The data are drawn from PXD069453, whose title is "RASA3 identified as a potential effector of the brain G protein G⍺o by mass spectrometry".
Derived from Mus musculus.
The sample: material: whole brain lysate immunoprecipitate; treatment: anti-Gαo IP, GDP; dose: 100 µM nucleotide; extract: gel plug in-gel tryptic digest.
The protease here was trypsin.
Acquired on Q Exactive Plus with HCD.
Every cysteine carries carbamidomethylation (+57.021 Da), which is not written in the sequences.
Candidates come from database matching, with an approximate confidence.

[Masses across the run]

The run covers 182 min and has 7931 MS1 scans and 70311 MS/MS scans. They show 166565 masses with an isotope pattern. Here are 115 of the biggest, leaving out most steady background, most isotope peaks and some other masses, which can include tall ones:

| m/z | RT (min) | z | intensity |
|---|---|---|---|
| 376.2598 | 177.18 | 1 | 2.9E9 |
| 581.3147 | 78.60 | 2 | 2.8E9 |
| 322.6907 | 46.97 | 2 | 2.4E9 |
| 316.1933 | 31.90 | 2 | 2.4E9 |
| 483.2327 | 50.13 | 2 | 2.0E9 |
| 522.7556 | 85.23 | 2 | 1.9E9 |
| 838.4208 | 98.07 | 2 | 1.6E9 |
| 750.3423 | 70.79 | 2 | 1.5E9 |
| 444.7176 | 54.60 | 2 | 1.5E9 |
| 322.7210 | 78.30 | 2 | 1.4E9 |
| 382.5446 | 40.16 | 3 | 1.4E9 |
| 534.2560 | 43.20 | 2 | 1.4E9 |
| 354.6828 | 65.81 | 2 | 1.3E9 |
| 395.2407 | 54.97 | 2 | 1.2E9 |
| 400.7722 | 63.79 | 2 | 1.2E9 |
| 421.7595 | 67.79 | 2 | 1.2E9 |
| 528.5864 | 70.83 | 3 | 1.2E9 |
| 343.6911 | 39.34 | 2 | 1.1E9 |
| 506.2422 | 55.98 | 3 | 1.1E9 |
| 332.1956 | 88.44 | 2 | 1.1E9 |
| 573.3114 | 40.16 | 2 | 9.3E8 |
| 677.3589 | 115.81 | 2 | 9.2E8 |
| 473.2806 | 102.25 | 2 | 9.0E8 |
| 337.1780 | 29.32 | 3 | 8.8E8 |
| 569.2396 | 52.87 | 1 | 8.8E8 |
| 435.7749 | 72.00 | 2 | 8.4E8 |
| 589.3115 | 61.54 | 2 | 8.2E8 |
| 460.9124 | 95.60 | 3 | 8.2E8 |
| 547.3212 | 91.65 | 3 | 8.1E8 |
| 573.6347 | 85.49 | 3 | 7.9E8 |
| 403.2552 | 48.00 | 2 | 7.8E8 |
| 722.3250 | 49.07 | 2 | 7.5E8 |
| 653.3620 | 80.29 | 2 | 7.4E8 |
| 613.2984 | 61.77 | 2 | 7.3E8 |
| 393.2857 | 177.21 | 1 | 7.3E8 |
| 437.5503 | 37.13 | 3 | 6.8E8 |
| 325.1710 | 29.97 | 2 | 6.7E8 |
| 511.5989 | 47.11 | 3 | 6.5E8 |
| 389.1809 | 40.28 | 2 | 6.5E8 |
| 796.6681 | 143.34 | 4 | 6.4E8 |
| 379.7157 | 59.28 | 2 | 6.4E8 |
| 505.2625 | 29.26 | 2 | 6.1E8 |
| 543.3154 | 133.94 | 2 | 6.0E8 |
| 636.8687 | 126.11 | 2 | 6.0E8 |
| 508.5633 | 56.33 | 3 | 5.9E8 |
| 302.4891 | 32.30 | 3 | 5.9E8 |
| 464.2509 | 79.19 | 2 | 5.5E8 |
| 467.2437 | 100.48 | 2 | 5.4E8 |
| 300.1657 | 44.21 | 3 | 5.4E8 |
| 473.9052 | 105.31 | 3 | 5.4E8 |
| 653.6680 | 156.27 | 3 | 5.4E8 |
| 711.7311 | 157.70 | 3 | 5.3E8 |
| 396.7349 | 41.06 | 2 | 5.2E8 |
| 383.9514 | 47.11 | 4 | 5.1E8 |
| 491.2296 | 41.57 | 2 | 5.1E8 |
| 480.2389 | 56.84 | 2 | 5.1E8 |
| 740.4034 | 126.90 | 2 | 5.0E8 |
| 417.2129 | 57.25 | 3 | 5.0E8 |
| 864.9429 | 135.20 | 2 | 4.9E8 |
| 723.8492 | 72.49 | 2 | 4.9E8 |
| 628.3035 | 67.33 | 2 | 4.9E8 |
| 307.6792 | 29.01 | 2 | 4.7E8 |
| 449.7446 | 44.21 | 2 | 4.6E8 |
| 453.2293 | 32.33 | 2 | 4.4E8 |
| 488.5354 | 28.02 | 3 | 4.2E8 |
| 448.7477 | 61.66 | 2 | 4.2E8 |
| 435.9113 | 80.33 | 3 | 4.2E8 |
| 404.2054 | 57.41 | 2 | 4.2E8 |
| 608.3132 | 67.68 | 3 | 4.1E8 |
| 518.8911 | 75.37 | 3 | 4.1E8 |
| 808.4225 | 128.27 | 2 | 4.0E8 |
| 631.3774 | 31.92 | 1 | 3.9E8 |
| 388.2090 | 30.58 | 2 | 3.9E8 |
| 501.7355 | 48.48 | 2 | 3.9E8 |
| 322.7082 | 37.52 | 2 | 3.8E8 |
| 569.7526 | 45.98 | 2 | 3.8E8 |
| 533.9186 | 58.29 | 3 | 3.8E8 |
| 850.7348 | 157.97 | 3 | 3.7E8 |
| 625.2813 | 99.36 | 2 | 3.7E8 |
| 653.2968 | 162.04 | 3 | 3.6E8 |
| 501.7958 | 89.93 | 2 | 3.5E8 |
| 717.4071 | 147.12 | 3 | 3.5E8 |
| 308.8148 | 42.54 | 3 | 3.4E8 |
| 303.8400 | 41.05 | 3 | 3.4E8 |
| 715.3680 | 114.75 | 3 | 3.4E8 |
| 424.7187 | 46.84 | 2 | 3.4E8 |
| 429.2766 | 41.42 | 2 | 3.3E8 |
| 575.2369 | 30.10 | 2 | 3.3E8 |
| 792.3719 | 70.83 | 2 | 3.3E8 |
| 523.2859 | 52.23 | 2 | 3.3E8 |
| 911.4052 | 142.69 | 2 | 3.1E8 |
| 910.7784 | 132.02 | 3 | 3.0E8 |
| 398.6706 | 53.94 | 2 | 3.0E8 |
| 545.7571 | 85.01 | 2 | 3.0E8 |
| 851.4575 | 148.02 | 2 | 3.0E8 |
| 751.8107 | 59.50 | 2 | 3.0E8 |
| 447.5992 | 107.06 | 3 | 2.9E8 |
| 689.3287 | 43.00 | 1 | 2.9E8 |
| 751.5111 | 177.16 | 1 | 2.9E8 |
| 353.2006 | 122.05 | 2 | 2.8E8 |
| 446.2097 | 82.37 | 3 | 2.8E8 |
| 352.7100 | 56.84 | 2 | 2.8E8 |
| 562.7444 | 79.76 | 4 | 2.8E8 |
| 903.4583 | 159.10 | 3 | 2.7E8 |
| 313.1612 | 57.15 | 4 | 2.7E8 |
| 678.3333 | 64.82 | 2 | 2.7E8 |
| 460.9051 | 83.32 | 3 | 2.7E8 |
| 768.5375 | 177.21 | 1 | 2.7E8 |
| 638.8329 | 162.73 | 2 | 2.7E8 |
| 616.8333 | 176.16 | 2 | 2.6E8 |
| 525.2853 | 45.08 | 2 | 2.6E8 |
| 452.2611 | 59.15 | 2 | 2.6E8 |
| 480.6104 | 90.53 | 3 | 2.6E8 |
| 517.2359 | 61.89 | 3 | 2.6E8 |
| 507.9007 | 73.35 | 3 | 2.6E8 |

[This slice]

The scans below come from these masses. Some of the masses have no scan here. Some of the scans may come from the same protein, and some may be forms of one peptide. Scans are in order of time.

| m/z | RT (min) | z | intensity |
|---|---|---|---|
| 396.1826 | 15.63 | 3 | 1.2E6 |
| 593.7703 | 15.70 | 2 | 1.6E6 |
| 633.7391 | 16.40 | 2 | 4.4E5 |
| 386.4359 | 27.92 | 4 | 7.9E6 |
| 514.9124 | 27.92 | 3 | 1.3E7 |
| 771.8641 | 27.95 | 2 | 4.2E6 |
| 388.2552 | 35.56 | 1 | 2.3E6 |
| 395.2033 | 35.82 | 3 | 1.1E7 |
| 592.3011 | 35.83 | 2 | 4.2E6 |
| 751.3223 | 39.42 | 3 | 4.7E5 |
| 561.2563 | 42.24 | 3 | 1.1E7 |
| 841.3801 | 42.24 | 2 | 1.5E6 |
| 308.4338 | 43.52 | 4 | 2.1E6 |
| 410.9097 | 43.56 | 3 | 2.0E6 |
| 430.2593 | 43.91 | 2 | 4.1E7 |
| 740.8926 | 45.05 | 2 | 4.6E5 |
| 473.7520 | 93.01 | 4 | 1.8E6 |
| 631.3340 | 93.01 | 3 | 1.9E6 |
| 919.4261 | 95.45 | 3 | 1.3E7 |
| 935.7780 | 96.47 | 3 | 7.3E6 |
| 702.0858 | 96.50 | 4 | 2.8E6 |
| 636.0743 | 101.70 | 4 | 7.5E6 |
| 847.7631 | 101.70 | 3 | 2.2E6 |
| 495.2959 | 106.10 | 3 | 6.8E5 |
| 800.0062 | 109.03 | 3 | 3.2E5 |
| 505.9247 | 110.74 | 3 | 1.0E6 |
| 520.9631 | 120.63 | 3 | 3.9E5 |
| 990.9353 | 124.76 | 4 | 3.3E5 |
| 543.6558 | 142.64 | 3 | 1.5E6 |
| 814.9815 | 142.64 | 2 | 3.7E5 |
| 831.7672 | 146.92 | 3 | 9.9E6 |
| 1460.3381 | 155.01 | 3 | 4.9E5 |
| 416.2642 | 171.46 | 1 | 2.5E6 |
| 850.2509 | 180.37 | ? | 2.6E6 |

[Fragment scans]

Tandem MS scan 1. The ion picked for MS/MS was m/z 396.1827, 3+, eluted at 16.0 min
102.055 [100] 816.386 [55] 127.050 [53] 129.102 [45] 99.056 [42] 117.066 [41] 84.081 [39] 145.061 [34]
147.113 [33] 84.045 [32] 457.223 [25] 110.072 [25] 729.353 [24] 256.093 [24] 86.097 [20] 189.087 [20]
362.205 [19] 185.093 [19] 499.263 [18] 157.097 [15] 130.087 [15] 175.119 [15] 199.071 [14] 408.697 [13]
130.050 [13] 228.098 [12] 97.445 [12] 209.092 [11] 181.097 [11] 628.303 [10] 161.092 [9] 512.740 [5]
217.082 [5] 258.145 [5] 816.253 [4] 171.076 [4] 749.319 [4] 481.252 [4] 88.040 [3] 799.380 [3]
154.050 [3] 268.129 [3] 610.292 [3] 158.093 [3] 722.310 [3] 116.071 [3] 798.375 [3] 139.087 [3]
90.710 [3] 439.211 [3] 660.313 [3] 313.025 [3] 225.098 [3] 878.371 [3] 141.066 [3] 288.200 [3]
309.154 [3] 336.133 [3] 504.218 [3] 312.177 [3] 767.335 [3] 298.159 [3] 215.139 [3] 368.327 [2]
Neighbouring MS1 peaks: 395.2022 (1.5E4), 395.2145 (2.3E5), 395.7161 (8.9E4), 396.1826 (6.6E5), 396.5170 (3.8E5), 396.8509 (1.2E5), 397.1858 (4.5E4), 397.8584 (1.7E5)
Peak annotations: y1 at 147.11, y3 at 362.21, y4 at 499.26, y5 at 628.30, y6 at 729.35, y7 at 816.39, y7^2+ at 408.70, y8^2+ at 457.22, b2 at 145.06, y1-H2O at 129.10, y1-NH3 at 130.09, y2-NH3 at 258.15, y4-H2O at 481.25, y5-H2O at 610.29, y7-H2O at 798.38, y9-H2O^2+ at 512.74, b2-H2O at 127.05, b3-H2O at 256.09, a2 at 117.07, internal PS-CO at 157.10, internal ST-CO at 161.09, internal ST-H2O at 171.08, internal PS at 185.09, internal ST at 189.09, internal SE-H2O at 199.07, internal SE at 217.08, internal HS at 225.10, imm E-H2O at 84.05, imm K-NH3 at 84.08, imm E at 102.06, imm H at 110.07
Candidate peptides:
1) GSEPSTEHSQK (99%)

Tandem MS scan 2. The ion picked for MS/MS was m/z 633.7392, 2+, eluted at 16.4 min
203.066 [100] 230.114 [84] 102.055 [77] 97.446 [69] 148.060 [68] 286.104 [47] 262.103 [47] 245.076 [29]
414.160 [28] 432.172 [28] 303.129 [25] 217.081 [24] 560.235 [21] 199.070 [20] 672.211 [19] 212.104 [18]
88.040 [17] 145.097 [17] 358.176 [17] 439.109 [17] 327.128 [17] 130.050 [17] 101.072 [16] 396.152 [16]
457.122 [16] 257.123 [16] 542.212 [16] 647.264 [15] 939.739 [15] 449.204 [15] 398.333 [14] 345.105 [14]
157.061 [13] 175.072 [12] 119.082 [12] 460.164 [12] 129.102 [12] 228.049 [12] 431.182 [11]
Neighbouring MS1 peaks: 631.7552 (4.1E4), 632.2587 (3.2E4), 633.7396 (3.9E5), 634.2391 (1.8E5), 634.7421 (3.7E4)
Peak annotations: y1 at 148.06, y2 at 262.10, b2 at 203.07, b4 at 432.17, b5 at 560.24, b6 at 647.26, y1-H2O at 130.05, y2-NH3 at 245.08, b3-H2O at 286.10, b4-H2O at 414.16, a2 at 175.07, internal DT-H2O at 199.07, internal TQ-H2O at 212.10, internal DT at 217.08, internal TQ at 230.11, internal QQ at 257.12, internal QSED at 460.16, imm D at 88.04, imm Q at 101.07, imm E at 102.06
Candidate peptides:
1) SDTQQSEDNNE (99%)

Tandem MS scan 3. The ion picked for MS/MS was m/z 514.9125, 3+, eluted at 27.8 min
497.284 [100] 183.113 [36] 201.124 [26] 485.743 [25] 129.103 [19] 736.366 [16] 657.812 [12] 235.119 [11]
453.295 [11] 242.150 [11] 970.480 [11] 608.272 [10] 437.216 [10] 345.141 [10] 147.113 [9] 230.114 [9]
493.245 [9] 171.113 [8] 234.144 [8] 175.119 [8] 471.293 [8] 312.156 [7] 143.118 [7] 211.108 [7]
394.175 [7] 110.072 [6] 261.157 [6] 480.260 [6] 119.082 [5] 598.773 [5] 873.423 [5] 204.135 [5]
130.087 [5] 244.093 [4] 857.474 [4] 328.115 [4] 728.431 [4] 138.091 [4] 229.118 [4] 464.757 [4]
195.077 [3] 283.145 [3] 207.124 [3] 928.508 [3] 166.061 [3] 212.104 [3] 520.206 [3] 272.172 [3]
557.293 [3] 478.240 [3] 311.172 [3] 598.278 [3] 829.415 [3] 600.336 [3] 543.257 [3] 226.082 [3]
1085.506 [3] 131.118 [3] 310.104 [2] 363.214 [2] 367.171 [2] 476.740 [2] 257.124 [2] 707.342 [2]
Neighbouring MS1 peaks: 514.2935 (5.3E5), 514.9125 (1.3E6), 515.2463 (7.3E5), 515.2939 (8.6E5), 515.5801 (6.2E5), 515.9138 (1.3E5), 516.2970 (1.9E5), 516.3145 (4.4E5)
Peak annotations: y1 at 147.11, y2 at 234.14, y3 at 394.18, y4 at 493.25, y5 at 608.27, y6 at 736.37, y7 at 873.42, y7^2+ at 437.22, y8 at 970.48, y8^2+ at 485.74, y9 at 1085.51, y9^2+ at 543.26, y11^2+ at 657.81, y12^2+ at 707.34, b2 at 229.12, y1-H2O at 129.10, y1-NH3 at 130.09, y8-H2O^2+ at 476.74, y10-H2O^2+ at 598.28, y10-NH3^2+ at 598.77, b2-H2O at 211.11, b3-H2O at 312.16, a2 at 201.12, internal TQD at 345.14, internal PHK at 363.21, internal DPHK at 478.24, internal HKDV at 480.26, imm H at 110.07
Candidate peptides:
1) EVTQDPHKDVCSK (99%)

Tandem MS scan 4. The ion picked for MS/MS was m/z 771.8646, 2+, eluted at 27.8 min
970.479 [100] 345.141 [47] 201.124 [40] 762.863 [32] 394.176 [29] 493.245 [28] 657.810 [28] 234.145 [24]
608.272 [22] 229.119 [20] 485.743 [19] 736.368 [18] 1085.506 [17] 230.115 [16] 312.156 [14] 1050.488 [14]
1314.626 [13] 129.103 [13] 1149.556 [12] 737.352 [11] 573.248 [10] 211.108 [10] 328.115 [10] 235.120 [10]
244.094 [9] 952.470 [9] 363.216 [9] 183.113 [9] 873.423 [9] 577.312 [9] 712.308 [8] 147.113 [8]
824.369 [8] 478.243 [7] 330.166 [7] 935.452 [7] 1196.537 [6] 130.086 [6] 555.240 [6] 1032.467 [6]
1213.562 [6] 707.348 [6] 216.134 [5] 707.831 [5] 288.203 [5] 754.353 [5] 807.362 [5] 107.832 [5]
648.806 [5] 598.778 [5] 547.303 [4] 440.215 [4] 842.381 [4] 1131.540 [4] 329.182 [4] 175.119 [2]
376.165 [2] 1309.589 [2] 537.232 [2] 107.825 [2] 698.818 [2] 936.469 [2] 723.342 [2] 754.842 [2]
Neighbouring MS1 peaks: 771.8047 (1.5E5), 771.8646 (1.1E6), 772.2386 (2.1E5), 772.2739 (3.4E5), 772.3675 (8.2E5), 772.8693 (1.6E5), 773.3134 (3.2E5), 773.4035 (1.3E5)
The same neutral mass as scan 3, at another charge and at about the same time. Shared peaks include scan 3's y5, y6, y7, y8, y8^2+, y9, y11^2+ and y12^2+.
Peak annotations: y1 at 147.11, y2 at 234.15, y3 at 394.18, y4 at 493.25, y5 at 608.27, y6 at 736.37, y7 at 873.42, y8 at 970.48, y8^2+ at 485.74, y9 at 1085.51, y10 at 1213.56, y11^2+ at 657.81, y12^2+ at 707.35, b2 at 229.12, b3 at 330.17, b5 at 573.25, b7 at 807.36, b8 at 935.45, b9 at 1050.49, b10 at 1149.56, b11 at 1309.59, b12^2+ at 698.82, y1-H2O at 129.10, y1-NH3 at 130.09, y2-H2O at 216.13, y3-H2O at 376.17, y8-H2O at 952.47, y10-NH3 at 1196.54, y10-NH3^2+ at 598.78, y11-H2O^2+ at 648.81, b2-H2O at 211.11, b3-H2O at 312.16, b4-H2O at 440.22, b5-H2O at 555.24, b10-H2O at 1131.54, a2 at 201.12, precursor-H2O^2+ at 762.86, internal TQ at 230.12, internal PH at 235.12, internal QD at 244.09, internal VTQ at 329.18, internal TQD at 345.14, internal PHK at 363.22, internal DPHK at 478.24, internal PHKDV at 577.31
Candidate peptides:
1) EVTQDPHKDVCSK (99%)

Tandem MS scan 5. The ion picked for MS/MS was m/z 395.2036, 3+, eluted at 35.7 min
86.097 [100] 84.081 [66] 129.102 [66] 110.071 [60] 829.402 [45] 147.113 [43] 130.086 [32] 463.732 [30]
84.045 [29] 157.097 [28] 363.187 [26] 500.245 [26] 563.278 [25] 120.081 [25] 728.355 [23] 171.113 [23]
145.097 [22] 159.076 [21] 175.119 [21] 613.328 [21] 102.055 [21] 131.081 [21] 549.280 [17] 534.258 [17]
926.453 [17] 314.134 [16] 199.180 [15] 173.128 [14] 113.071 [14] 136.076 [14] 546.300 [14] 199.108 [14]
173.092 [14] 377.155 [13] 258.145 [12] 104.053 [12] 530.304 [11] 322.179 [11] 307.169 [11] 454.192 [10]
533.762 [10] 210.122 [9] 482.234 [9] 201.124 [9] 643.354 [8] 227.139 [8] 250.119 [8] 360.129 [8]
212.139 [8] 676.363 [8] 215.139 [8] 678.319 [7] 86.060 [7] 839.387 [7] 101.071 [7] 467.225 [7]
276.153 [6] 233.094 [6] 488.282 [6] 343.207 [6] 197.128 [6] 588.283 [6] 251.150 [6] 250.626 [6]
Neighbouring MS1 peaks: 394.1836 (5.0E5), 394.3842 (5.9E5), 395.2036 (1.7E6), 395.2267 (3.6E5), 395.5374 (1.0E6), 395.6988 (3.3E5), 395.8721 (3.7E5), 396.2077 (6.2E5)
Peak annotations: y1 at 147.11, y2 at 276.15, y3 at 363.19, y4 at 500.25, y4^2+ at 250.63, y5 at 613.33, y5^2+ at 307.17, y6 at 728.36, y7 at 829.40, y8 at 926.45, y8^2+ at 463.73, b2 at 157.10, b3 at 258.15, y1-NH3 at 130.09, y3-H2O^2+ at 173.09, y4-H2O at 482.23, y10-H2O^2+ at 533.76, y10-NH3^2+ at 534.26, a2 at 129.10, internal GT-CO at 131.08, internal GT at 159.08, internal TP-CO at 171.11, internal TP at 199.11, internal IH at 251.15, internal PTD at 314.13, internal TDIH at 467.23, imm E-H2O at 84.05, imm K-NH3 at 84.08, imm L/I at 86.10, imm E at 102.06, imm H at 110.07
Candidate peptides:
1) VGTPTDIHSEK (99%)

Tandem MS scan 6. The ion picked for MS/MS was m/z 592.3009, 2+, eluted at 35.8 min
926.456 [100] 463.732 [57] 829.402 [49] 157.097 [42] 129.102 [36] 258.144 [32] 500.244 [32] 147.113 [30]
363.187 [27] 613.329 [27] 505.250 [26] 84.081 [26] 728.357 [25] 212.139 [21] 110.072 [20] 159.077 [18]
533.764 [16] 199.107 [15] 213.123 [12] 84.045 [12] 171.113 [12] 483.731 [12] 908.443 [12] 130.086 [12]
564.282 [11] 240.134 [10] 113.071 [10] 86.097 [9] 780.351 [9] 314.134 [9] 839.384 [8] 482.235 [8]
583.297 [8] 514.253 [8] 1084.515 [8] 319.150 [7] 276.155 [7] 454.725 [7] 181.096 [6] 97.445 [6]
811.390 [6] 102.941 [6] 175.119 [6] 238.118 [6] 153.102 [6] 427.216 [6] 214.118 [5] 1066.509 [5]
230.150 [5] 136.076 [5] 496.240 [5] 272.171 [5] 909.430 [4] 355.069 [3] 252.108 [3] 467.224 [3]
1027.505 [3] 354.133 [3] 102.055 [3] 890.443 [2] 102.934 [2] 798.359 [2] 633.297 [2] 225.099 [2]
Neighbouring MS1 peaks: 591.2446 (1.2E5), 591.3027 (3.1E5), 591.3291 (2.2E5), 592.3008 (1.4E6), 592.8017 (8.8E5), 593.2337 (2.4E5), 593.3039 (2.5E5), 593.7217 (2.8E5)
Same neutral mass as scan 5, in a different charge state and at about the same time. The peaks in common include that scan's y2, y3, y4, y5, y6, y7, y8 and y8^2+.
Peak annotations: y1 at 147.11, y2 at 276.16, y3 at 363.19, y4 at 500.24, y5 at 613.33, y6 at 728.36, y7 at 829.40, y8 at 926.46, y8^2+ at 463.73, y9 at 1027.51, y9^2+ at 514.25, y10 at 1084.52, b2 at 157.10, b3 at 258.14, b9 at 908.44, b9^2+ at 454.73, y1-NH3 at 130.09, y4-H2O at 482.24, y7-H2O at 811.39, y8-NH3 at 909.43, y9-H2O^2+ at 505.25, y10-H2O at 1066.51, y10-H2O^2+ at 533.76, b3-H2O at 240.13, b9-H2O at 890.44, a2 at 129.10, a3 at 230.15, precursor-H2O^2+ at 583.30, internal GT at 159.08, internal TP-CO at 171.11, internal TP-H2O at 181.10, internal TP at 199.11, internal HS at 225.10, internal PTD at 314.13, internal PTDI at 427.22, internal TDIH at 467.22, imm E-H2O at 84.05, imm K-NH3 at 84.08, imm L/I at 86.10, imm E at 102.06, imm H at 110.07
Candidate peptides:
1) VGTPTDIHSEK (99%)

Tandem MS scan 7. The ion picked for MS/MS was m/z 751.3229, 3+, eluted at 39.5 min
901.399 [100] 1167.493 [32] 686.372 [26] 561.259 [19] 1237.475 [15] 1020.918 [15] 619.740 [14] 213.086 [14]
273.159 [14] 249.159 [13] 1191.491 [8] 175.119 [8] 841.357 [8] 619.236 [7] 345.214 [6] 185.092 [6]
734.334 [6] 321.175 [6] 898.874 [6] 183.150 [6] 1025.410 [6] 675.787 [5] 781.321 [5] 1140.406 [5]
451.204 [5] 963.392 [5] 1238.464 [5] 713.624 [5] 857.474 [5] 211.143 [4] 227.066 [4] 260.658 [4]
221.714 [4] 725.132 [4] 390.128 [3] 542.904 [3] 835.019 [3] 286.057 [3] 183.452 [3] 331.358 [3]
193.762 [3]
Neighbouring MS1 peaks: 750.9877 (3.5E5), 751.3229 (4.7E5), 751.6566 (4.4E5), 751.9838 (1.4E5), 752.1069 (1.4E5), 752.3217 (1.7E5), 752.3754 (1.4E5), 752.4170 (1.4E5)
Peak annotations: y1 at 175.12, y4 at 561.26, y7 at 901.40, y7^2+ at 451.20, y14^2+ at 841.36, y15^2+ at 898.87, y16^2+ at 963.39, y17^2+ at 1020.92, b2 at 211.14, b12^2+ at 675.79, a2 at 183.15, internal PD-CO at 185.09, internal PD at 213.09
Candidate peptides:
1) IPDEN(deam)GHDRAEDPQDEQER with an M+1 precursor (75%)

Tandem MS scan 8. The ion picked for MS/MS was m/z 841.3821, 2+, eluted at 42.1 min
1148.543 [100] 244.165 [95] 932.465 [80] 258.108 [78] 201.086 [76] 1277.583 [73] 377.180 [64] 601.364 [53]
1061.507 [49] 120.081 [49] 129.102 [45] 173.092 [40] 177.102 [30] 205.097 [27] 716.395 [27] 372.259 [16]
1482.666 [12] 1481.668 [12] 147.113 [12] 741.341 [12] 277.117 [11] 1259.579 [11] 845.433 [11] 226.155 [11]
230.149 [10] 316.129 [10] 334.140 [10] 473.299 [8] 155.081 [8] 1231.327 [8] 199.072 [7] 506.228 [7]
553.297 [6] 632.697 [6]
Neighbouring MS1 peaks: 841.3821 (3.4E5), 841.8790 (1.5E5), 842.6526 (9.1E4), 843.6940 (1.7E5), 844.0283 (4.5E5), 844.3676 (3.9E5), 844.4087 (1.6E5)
Peak annotations: y1 at 147.11, y2 at 244.17, y3 at 372.26, y6 at 601.36, y7 at 716.40, y8 at 845.43, y9 at 932.47, y10 at 1061.51, y11 at 1148.54, y12 at 1277.58, y14 at 1481.67, y14^2+ at 741.34, b2 at 201.09, b3 at 258.11, y1-H2O at 129.10, y2-H2O at 226.16, y12-H2O at 1259.58, a2 at 173.09, internal GF-CO at 177.10, internal GF at 205.10, internal TK at 230.15, internal FE at 277.12, internal EGF-H2O at 316.13, internal EGF at 334.14, imm F at 120.08, y14 iso1 at 1482.67
Candidate peptides:
1) AEGFESESEDGATKPK (99%)

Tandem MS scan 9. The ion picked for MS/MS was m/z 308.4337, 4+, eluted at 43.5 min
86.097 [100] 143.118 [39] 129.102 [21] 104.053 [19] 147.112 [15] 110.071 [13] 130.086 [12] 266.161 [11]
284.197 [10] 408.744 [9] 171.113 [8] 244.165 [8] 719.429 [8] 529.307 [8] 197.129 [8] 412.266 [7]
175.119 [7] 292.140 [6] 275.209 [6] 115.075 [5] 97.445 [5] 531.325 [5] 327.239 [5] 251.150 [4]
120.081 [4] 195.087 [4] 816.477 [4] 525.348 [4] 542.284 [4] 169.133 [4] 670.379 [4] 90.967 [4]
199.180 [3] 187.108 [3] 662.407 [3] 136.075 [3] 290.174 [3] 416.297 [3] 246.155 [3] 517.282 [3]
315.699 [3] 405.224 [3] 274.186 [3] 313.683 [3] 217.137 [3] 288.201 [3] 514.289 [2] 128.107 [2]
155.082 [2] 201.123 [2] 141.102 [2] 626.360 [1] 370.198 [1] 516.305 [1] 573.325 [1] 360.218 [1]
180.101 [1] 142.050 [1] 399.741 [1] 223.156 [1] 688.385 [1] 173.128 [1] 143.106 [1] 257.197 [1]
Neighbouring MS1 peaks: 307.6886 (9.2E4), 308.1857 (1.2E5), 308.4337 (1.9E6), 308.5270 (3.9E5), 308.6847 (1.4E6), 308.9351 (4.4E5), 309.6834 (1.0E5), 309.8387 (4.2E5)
Peak annotations: y1 at 147.11, y2 at 275.21, y3 at 412.27, y4 at 525.35, y5 at 662.41, y6 at 719.43, y6^2+ at 360.22, y7 at 816.48, y7^2+ at 408.74, b2 at 171.11, b3 at 284.20, y1-H2O at 129.10, y1-NH3 at 130.09, y2-H2O at 257.20, a2 at 143.12, internal PG at 155.08, internal GH at 195.09, internal HI-CO at 223.16, internal HI at 251.15, internal HK at 266.16, internal PGH at 292.14, internal PGHI at 405.22, internal HIHK at 516.31, internal PGHIH at 542.28, internal PGHIHK at 670.38, imm L/I at 86.10, imm M at 104.05, imm H at 110.07
Candidate peptides:
1) IGIMPGHIHKK (99%)

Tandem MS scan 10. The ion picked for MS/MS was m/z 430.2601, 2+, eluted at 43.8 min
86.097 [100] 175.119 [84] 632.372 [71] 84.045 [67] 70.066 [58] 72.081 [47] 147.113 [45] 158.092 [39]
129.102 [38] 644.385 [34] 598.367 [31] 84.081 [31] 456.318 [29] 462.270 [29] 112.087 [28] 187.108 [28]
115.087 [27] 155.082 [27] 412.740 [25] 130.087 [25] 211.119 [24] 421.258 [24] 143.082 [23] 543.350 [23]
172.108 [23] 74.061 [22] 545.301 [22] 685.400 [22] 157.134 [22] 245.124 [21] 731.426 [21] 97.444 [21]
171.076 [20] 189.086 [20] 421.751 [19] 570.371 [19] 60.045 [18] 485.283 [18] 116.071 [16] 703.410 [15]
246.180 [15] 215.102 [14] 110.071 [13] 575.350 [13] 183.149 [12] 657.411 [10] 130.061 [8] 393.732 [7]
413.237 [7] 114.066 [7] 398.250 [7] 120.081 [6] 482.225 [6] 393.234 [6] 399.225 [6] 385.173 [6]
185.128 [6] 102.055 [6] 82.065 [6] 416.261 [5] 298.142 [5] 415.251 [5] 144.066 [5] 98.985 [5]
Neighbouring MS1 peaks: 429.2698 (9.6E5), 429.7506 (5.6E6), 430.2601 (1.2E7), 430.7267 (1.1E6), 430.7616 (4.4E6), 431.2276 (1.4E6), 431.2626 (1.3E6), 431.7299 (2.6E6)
Peak annotations: no ion series assigned
Candidate peptides: unassigned

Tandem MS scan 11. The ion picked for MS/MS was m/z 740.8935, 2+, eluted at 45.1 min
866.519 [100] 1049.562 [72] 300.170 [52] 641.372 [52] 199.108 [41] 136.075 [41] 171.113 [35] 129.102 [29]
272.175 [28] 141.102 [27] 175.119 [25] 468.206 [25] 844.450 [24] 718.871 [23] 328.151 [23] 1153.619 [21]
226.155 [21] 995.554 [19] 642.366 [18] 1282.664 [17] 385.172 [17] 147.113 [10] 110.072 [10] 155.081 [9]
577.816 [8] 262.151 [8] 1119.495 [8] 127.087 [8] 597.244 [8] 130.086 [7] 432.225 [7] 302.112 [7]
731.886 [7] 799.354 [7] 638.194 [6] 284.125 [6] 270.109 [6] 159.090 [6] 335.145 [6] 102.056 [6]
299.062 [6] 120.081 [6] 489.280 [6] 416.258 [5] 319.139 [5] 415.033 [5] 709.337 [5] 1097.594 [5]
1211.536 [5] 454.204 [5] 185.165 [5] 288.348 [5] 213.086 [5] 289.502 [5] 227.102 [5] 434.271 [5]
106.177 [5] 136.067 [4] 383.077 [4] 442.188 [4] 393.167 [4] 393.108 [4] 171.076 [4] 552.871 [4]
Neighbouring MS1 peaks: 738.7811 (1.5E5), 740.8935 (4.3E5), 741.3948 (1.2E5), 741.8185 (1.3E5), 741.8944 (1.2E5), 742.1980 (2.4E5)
Peak annotations: y1 at 175.12, y4 at 416.26, y6 at 641.37, y8 at 866.52, y9 at 995.55, y11 at 1153.62, y12 at 1282.66, b2 at 199.11, b3 at 328.15, b4 at 385.17, y9-H2O^2+ at 489.28, b5-H2O at 468.21, b6-H2O at 597.24, a2 at 171.11, precursor-H2O^2+ at 731.89, internal PK at 226.16, internal EP at 227.10, imm E at 102.06
Candidate peptides:
1) (+26)-TAEGTEPKPQGAIR (70%)

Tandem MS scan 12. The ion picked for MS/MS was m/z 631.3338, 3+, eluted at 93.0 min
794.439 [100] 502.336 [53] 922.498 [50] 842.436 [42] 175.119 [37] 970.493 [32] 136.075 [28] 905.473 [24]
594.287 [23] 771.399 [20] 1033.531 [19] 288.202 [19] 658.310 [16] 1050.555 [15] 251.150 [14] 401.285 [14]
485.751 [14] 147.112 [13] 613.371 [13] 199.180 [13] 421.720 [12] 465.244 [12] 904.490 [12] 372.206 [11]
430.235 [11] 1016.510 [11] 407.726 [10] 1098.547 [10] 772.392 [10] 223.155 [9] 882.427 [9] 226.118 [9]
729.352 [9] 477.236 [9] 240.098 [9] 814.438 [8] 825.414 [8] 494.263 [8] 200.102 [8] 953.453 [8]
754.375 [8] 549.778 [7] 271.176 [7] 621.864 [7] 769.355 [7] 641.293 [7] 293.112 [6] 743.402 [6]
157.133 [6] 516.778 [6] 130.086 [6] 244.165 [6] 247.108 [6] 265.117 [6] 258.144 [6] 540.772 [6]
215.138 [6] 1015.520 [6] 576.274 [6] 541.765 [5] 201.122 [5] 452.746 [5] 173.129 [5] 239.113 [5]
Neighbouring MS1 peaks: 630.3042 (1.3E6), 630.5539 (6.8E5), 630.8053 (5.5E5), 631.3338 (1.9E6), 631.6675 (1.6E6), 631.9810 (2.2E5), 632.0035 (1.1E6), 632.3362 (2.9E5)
Peak annotations: y1 at 175.12, y2 at 288.20, y3 at 401.29, y4 at 502.34, y6 at 794.44, y7 at 922.50, y8 at 1050.56, b5 at 658.31, b6 at 771.40, b7 at 842.44, b7^2+ at 421.72, b8 at 970.49, b8^2+ at 485.75, b9 at 1098.55, b9^2+ at 549.78, y2-NH3 at 271.18, y5-H2O at 613.37, y7-H2O at 904.49, y7-NH3 at 905.47, y7-H2O^2+ at 452.75, y8-NH3 at 1033.53, y8-H2O^2+ at 516.78, b2-H2O at 226.12, b5-NH3 at 641.29, b6-NH3 at 754.38, b7-NH3 at 825.41, b8-NH3^2+ at 477.24, b9-H2O^2+ at 540.77, a6 at 743.40, a7 at 814.44, internal AQ at 200.10, internal TI at 215.14, internal YE-CO at 265.12, internal YE at 293.11, imm Y at 136.08
Candidate peptides:
1) KDREELAQQYETILR (99%)

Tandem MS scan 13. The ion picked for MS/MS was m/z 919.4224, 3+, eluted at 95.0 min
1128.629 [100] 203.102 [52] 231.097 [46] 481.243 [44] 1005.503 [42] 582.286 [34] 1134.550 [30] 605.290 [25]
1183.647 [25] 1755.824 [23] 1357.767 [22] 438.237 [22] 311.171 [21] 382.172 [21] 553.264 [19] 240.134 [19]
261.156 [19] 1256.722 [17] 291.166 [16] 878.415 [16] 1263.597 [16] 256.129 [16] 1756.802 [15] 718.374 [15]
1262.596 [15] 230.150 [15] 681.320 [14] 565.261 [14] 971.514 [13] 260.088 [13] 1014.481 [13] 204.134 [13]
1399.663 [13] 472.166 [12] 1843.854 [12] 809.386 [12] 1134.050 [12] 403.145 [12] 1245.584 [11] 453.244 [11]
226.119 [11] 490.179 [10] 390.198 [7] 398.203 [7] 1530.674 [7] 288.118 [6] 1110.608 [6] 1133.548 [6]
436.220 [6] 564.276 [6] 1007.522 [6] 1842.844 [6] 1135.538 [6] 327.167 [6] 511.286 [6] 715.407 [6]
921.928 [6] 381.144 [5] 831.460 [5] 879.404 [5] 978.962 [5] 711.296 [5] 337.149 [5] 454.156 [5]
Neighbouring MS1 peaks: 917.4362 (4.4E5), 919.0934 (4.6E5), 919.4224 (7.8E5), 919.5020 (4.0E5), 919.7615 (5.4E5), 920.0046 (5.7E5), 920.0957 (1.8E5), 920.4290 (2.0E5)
Peak annotations: no ion series assigned
Candidate peptides: not identified

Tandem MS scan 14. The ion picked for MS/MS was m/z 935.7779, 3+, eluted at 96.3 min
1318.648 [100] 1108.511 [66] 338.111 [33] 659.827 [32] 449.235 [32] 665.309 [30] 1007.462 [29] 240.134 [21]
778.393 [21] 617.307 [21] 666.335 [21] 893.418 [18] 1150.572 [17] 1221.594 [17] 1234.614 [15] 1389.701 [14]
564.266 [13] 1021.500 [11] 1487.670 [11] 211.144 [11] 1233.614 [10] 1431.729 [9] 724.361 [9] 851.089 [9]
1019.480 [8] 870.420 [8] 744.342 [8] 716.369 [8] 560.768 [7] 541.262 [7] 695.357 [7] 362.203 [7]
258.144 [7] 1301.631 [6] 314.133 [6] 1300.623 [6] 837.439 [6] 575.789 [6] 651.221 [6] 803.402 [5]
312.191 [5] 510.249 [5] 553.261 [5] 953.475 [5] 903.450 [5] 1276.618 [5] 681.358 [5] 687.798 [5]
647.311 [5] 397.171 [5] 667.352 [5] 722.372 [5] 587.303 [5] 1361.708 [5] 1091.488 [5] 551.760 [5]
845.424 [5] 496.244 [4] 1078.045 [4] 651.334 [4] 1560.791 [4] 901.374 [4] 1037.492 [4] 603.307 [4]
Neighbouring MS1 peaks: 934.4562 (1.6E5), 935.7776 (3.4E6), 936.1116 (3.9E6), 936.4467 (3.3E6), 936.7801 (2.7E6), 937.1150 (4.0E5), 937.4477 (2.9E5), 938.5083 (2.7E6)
Peak annotations: y3 at 362.20, y4 at 449.24, y5 at 564.27, y6 at 665.31, y7 at 778.39, y8 at 893.42, y9 at 1007.46, y10 at 1108.51, y11 at 1221.59, y12 at 1318.65, y12^2+ at 659.83, y13 at 1431.73, y13^2+ at 716.37, y18^2+ at 1021.50, y19^2+ at 1078.05, y22^2+ at 1234.61, b3 at 338.11, b8 at 901.37, b12^2+ at 687.80, b13 at 1487.67, b13^2+ at 744.34, y2-NH3 at 258.14, y10-NH3 at 1091.49, y12-NH3 at 1301.63, b3-H3PO4 at 240.13, b6-H3PO4 at 553.26, b8-H3PO4 at 803.40, b10-H3PO4 at 1019.48, b12-H3PO4 at 1276.62, b13-H3PO4 at 1389.70, b13-H3PO4^2+ at 695.36, internal LP at 211.14, internal PIT at 312.19, internal PTD at 314.13, internal PITND at 541.26
Candidate peptides:
1) VGT(ph)PTDIHSEKELPITNDITDSSQK (95%)

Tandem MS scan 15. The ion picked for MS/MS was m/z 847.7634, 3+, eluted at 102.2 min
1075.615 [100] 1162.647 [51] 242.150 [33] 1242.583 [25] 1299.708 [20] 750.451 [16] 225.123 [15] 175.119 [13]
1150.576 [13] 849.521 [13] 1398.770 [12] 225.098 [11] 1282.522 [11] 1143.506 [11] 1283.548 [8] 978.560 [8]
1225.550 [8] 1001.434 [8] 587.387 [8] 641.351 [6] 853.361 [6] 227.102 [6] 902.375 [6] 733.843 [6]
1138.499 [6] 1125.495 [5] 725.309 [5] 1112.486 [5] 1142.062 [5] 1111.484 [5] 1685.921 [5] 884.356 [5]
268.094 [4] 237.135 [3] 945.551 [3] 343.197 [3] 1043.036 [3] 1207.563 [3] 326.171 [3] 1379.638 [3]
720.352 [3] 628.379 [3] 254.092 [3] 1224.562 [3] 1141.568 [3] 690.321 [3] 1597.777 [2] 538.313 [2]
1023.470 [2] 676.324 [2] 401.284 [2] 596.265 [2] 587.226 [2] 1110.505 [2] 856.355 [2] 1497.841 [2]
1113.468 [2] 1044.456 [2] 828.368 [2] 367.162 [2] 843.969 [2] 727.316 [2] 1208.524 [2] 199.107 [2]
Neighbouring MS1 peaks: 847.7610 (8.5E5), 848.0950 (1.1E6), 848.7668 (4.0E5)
Peak annotations: y1 at 175.12, y3 at 401.28, y5 at 587.39, y6 at 750.45, y7 at 849.52, y8 at 978.56, y9 at 1075.62, y9^2+ at 538.31, y10 at 1162.65, y11 at 1299.71, y12 at 1398.77, y13 at 1497.84, y15 at 1685.92, y20^2+ at 1150.58, b2 at 242.15, b3 at 343.20, b7 at 856.36, b10 at 1143.51, b11 at 1242.58, b12 at 1379.64, b12^2+ at 690.32, b13^2+ at 733.84, y11-H2O^2+ at 641.35, y20-H2O^2+ at 1141.57, y20-NH3^2+ at 1142.06, b2-NH3 at 225.12, b3-NH3 at 326.17, b10-H2O at 1125.50, b11-H2O at 1224.56, b11-NH3 at 1225.55, a7 at 828.37, internal PE-CO at 199.11, internal HS at 225.10, internal PE at 227.10, internal VH at 237.14
Candidate peptides:
1) IQTDTCHSTVVHSPEVYSVIIR (99%)

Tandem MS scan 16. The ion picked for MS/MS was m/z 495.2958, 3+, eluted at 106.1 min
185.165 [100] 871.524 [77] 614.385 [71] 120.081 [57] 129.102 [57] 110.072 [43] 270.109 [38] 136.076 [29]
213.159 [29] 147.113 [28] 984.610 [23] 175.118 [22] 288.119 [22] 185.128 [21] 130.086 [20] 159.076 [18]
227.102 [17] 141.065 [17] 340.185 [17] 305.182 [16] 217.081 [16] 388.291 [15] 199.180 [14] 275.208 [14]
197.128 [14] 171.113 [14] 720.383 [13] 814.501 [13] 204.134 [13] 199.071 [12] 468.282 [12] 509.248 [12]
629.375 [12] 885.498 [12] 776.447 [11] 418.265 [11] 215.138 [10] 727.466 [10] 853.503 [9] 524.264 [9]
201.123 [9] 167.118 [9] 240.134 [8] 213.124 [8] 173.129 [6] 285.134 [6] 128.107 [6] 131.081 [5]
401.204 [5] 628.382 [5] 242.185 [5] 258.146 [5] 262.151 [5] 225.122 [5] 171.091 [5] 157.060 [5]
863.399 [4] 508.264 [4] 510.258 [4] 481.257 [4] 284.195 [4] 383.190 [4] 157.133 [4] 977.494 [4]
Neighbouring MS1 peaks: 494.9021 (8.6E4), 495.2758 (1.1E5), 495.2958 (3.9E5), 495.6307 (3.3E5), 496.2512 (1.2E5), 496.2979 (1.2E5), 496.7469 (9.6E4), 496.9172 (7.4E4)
Peak annotations: y1 at 147.11, y2 at 275.21, y3 at 388.29, y5 at 614.39, y6 at 727.47, y7 at 814.50, y8 at 871.52, y9 at 984.61, b2 at 213.16, b3 at 284.20, y1-H2O at 129.10, y1-NH3 at 130.09, y8-H2O at 853.50, a2 at 185.17, internal LGS-H2O at 240.13, internal LGS at 258.15, internal ASE-H2O at 270.11, internal ASE at 288.12, internal LPE at 340.19, internal IASE at 401.20, internal PELK at 468.28
Candidate peptides:
1) VIASELGSLPELKK (99%)

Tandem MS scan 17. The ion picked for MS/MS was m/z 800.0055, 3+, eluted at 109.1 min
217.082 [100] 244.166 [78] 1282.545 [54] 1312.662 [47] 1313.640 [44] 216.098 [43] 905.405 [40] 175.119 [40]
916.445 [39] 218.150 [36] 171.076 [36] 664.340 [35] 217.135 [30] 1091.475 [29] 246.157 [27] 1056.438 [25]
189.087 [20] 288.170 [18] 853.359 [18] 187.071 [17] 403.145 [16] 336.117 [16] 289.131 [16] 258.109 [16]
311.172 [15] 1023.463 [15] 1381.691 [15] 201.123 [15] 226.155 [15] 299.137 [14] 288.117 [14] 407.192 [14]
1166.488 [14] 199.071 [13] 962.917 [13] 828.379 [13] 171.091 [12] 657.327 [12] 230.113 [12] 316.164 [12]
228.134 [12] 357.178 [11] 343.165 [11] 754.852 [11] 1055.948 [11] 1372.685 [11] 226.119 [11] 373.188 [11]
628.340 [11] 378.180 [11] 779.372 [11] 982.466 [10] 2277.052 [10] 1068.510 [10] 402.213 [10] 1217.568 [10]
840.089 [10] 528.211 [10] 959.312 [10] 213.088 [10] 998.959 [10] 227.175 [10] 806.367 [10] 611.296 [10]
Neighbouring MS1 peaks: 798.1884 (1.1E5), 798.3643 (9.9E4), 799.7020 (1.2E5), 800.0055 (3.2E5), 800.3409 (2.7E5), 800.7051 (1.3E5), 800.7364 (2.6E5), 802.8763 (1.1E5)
Peak annotations: y1 at 175.12, y2 at 246.16, y6 at 664.34, y7 at 779.37, y13^2+ at 754.85, y15^2+ at 905.41, y16^2+ at 962.92, y18^2+ at 1055.95, y19^2+ at 1091.48, b2 at 217.08, b3 at 288.12, b4 at 403.15, b2-H2O at 199.07, a2 at 189.09, internal ADA at 258.11
Candidate peptides:
1) TDADADS(fo)WSEIREDDAAFEAR (85%)

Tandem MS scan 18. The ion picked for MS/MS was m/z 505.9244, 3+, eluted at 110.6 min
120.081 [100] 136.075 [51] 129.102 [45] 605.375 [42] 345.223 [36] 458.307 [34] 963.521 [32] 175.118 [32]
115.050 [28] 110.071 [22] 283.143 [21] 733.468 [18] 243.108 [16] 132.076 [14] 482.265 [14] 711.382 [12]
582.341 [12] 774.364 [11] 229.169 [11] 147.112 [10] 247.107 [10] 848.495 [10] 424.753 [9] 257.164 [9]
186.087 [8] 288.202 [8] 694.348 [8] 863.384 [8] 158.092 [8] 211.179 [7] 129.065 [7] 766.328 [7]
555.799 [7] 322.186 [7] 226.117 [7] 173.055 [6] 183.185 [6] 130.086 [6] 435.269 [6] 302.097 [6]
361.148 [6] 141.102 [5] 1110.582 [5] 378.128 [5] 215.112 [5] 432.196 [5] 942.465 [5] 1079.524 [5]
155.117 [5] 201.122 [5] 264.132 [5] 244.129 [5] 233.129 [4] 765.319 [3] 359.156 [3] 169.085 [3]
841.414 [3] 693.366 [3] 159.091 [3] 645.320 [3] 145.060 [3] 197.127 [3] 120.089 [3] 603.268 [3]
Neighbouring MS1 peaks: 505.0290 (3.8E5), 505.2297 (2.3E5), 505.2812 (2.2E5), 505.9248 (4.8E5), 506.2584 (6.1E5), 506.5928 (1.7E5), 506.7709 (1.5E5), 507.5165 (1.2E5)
Peak annotations: y1 at 175.12, y2 at 288.20, y3 at 345.22, y4 at 458.31, y5 at 605.38, y6 at 733.47, y7 at 848.50, y7^2+ at 424.75, y8 at 963.52, y8^2+ at 482.27, y9 at 1110.58, y9^2+ at 555.80, b2 at 115.05, b3 at 243.11, y1-NH3 at 158.09, a3 at 215.11, internal GQ at 186.09, internal DK at 244.13, internal N(deam)DK at 359.16, internal FN(deam)D at 378.13, imm F at 120.08, imm Y at 136.08
Candidate peptides:
1) GGQYFN(deam)DKFIGLR (99%)

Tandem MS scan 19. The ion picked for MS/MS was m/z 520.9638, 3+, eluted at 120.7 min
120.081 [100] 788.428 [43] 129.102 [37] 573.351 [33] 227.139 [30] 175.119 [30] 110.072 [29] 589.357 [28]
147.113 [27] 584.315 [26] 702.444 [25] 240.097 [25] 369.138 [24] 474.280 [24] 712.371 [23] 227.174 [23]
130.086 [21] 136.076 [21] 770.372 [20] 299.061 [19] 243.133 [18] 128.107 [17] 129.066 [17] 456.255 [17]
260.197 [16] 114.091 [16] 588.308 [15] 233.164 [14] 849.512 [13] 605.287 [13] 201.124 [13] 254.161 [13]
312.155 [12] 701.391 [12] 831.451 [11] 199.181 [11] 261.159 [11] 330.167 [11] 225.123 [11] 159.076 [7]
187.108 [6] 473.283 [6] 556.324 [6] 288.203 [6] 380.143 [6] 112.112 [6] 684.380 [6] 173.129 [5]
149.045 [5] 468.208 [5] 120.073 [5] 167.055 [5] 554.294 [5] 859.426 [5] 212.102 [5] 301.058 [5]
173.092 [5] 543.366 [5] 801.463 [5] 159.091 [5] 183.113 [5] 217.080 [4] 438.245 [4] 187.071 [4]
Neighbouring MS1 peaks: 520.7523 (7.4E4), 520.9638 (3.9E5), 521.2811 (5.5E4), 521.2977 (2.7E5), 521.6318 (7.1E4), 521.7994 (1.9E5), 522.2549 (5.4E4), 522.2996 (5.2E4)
Peak annotations: y1 at 147.11, y2 at 260.20, y5 at 589.36, y6 at 702.44, y7 at 849.51, b2 at 254.16, b4 at 456.26, b5 at 584.32, b6 at 712.37, y1-H2O at 129.10, y1-NH3 at 130.09, b4-H2O at 438.25, a5 at 556.32, a6 at 684.38, internal IDT-H2O at 312.16, internal IDT at 330.17, imm F at 120.08
Candidate peptides:
1) RPTTQQFIDTIIK (99%)

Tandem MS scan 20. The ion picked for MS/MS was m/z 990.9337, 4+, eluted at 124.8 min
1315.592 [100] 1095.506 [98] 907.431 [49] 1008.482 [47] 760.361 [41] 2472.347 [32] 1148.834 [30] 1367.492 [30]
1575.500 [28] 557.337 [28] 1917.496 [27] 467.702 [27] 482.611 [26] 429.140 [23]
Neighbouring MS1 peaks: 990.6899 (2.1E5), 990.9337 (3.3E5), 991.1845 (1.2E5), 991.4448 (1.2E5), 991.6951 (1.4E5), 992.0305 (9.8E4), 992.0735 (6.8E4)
Peak annotations: y6 at 760.36, y7 at 907.43, y8 at 1008.48, y9 at 1095.51, y11 at 1315.59
Candidate peptides:
1) EQEASKESESSDHPPM(ox)VSEEDISVGYSTFQDCLPK with an M+2 precursor (45%)
2) EQEASKESESSDHP(ox)PMVSEEDISVGYSTFQDCLPK with an M+2 precursor (5%)
3) EQEASKESESSDHPP(ox)MVSEEDISVGYSTFQDCLPK with an M+2 precursor (5%)
Positional isomers that this scan does not fully resolve.

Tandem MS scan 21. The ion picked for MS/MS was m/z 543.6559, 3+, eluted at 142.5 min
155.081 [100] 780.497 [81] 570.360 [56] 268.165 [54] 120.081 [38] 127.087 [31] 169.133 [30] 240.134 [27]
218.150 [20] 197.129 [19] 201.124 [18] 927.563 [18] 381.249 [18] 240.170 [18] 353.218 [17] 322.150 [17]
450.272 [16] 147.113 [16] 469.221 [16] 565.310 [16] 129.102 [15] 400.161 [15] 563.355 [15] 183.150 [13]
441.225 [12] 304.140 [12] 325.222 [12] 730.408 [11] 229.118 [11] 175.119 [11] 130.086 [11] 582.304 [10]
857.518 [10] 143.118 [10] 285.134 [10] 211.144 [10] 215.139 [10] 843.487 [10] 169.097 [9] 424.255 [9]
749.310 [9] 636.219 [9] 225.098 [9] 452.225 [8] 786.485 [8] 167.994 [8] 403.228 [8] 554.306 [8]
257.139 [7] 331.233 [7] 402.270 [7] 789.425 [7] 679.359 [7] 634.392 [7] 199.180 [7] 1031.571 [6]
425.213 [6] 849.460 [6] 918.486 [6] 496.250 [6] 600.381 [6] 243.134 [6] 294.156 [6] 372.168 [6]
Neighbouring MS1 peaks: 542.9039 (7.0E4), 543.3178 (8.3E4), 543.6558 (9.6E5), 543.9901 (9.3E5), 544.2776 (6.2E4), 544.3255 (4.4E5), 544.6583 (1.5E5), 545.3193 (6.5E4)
Peak annotations: y1 at 147.11, y2 at 218.15, y3 at 331.23, y4 at 402.27, y6 at 570.36, y8 at 780.50, y9 at 927.56, b2 at 155.08, b3 at 268.17, b4 at 381.25, b8 at 849.46, y1-H2O at 129.10, y1-NH3 at 130.09, y2-NH3 at 201.12, a2 at 127.09, a3 at 240.17, internal PA at 169.10, internal LP-CO at 183.15, internal LP at 211.14, internal SH at 225.10, internal PAA at 240.13, internal HF-CO at 257.14, internal HF at 285.13, internal PSH-H2O at 304.14, internal PSH at 322.15, internal LPAA at 353.22, internal SHF at 372.17, internal PAAIA at 424.26, internal PLPAA at 450.27, internal PSHF at 469.22, internal PLPAAI at 563.36, internal PSHFPL at 679.36, imm F at 120.08
Candidate peptides:
1) (+26)-AGILPSHFPLPAAIAK (90%)

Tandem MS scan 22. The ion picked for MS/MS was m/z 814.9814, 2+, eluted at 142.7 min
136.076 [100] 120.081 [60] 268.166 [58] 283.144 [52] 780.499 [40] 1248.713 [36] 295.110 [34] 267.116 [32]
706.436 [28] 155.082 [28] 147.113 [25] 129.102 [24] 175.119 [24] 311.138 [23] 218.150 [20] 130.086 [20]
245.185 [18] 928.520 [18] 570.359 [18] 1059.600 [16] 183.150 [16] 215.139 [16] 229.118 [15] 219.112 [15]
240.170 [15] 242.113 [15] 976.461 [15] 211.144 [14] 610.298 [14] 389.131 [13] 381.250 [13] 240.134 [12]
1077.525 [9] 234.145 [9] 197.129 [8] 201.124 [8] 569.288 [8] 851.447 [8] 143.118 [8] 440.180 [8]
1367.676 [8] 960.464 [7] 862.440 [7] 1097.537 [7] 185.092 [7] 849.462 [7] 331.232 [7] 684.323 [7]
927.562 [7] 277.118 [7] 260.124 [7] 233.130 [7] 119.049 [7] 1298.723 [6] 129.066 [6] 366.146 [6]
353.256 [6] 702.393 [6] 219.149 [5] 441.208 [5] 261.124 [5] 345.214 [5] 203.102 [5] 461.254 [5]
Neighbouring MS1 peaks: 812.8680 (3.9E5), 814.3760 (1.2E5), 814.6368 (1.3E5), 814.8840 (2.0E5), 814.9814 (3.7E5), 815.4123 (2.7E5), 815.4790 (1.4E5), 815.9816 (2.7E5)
Same neutral mass as scan 21, at another charge and at about the same time. The peaks in common include scan 21's b4, b8, y1, y2, y3, y6, y8 and y9.
Peak annotations: y1 at 147.11, y2 at 218.15, y3 at 331.23, y6 at 570.36, y8 at 780.50, y9 at 927.56, y12 at 1248.71, b2 at 155.08, b3 at 268.17, b4 at 381.25, b7 at 702.39, b8 at 849.46, b10 at 1059.60, b13 at 1298.72, y1-H2O at 129.10, y1-NH3 at 130.09, y2-NH3 at 201.12, a3 at 240.17, a4 at 353.26, internal PAA at 240.13, imm F at 120.08
Candidate peptides:
1) (+26)-AGILPSHFPLPAAIAK (85%)

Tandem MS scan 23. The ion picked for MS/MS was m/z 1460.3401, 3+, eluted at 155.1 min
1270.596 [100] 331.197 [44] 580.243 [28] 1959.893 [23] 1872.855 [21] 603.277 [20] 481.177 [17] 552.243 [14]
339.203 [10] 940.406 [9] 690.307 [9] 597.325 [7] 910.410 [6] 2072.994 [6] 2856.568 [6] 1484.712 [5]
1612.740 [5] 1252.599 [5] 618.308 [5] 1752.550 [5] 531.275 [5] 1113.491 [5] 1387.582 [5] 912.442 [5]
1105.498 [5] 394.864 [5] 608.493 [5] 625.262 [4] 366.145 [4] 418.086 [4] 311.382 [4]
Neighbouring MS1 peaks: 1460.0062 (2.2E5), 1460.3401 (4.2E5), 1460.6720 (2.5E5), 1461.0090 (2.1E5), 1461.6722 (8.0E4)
Peak annotations: y3 at 331.20, y5 at 531.28, y6 at 618.31, y8 at 912.44, y12 at 1270.60, y15 at 1612.74, y17 at 1872.86, y18 at 1959.89, y19 at 2072.99, b3 at 366.15, b4 at 481.18, b5 at 580.24, y12-H2O at 1252.60, internal PQI at 339.20, internal PVSELA at 597.33, internal PYENV at 603.28
Candidate peptides:
1) FAM(ox)DVPVSELAETDENSDPQIISPYENVPSSSFFSAEPSK with an M+2 precursor (85%)

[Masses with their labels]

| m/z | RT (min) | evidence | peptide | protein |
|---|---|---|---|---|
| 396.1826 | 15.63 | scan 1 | GSEPSTEHSQK | Ank2 |
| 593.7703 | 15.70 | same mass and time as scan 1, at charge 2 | GSEPSTEHSQK | Ank2 |
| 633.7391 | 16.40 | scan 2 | SDTQQSEDNNE | Ank2 |
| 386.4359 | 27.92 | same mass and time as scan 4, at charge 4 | EVTQDPHKDVCSK | Ank2 |
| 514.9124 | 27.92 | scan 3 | EVTQDPHKDVCSK | Ank2 |
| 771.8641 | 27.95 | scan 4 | EVTQDPHKDVCSK | Ank2 |
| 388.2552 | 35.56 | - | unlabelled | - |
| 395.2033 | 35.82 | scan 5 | VGTPTDIHSEK | Ank2 |
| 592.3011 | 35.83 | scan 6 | VGTPTDIHSEK | Ank2 |
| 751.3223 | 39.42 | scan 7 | IPDEN(deam)GHDRAEDPQDEQER with an M+1 precursor (uncertain) | Ank2, if the peptide is right |
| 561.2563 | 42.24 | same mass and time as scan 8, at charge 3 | AEGFESESEDGATKPK | Ank2 |
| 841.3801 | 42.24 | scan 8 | AEGFESESEDGATKPK | Ank2 |
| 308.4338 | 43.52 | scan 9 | IGIMPGHIHKK | Suclg1 |
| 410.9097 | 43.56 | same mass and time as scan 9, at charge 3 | IGIMPGHIHKK | Suclg1 |
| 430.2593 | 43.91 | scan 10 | unlabelled | - |
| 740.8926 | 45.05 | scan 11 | (+26)-TAEGTEPKPQGAIR (uncertain) | Ank2, if the peptide is right |
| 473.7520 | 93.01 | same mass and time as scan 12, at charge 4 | KDREELAQQYETILR | Sv2a |
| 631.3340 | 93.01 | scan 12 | KDREELAQQYETILR | Sv2a |
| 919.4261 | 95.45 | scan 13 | unlabelled | - |
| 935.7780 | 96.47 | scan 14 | VGT(ph)PTDIHSEKELPITNDITDSSQK | Ank2 |
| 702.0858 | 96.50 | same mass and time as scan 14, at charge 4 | VGT(ph)PTDIHSEKELPITNDITDSSQK | Ank2 |
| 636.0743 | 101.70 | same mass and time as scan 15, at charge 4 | IQTDTCHSTVVHSPEVYSVIIR | Ank2 |
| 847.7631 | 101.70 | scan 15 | IQTDTCHSTVVHSPEVYSVIIR | Ank2 |
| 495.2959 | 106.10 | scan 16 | VIASELGSLPELKK | Lars1 |
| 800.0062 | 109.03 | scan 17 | TDADADS(fo)WSEIREDDAAFEAR | Ank2 |
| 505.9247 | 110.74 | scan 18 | GGQYFN(deam)DKFIGLR | Sv2a |
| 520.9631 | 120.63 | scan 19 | RPTTQQFIDTIIK | Brinp1 |
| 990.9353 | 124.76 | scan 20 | EQEASKESESSDHPPM(ox)VSEEDISVGYSTFQDCLPK with an M+2 precursor (only a guess) | Ank2, if the peptide is right |
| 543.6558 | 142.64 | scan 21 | (+26)-AGILPSHFPLPAAIAK | Ank2 |
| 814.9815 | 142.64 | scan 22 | (+26)-AGILPSHFPLPAAIAK | Ank2 |
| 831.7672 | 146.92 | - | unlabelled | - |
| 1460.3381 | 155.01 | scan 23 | FAM(ox)DVPVSELAETDENSDPQIISPYENVPSSSFFSAEPSK with an M+2 precursor | Ank2 |
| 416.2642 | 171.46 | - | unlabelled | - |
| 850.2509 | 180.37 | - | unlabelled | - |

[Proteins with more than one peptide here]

- Scans 1, 2, 3, 4, 5, 6, 8, 14, 15, 17, 21, 22 and 23: 10 peptides of Ankyrin-2 (Ank2, Q8C8R3). These scans cover residues 2230-2254, 2262-2285, 2439-2454, 2861-2922, 2995-3015, 3374-3389 and 3888-3898 of its 3898 residues. Scans 7, 11 and 20 may belong here too.
- Scans 12 and 18: 2 peptides of Synaptic vesicle glycoprotein 2A (Sv2a, Q9JIS5). These scans cover residues 143-157 and 508-520 of its 742 residues.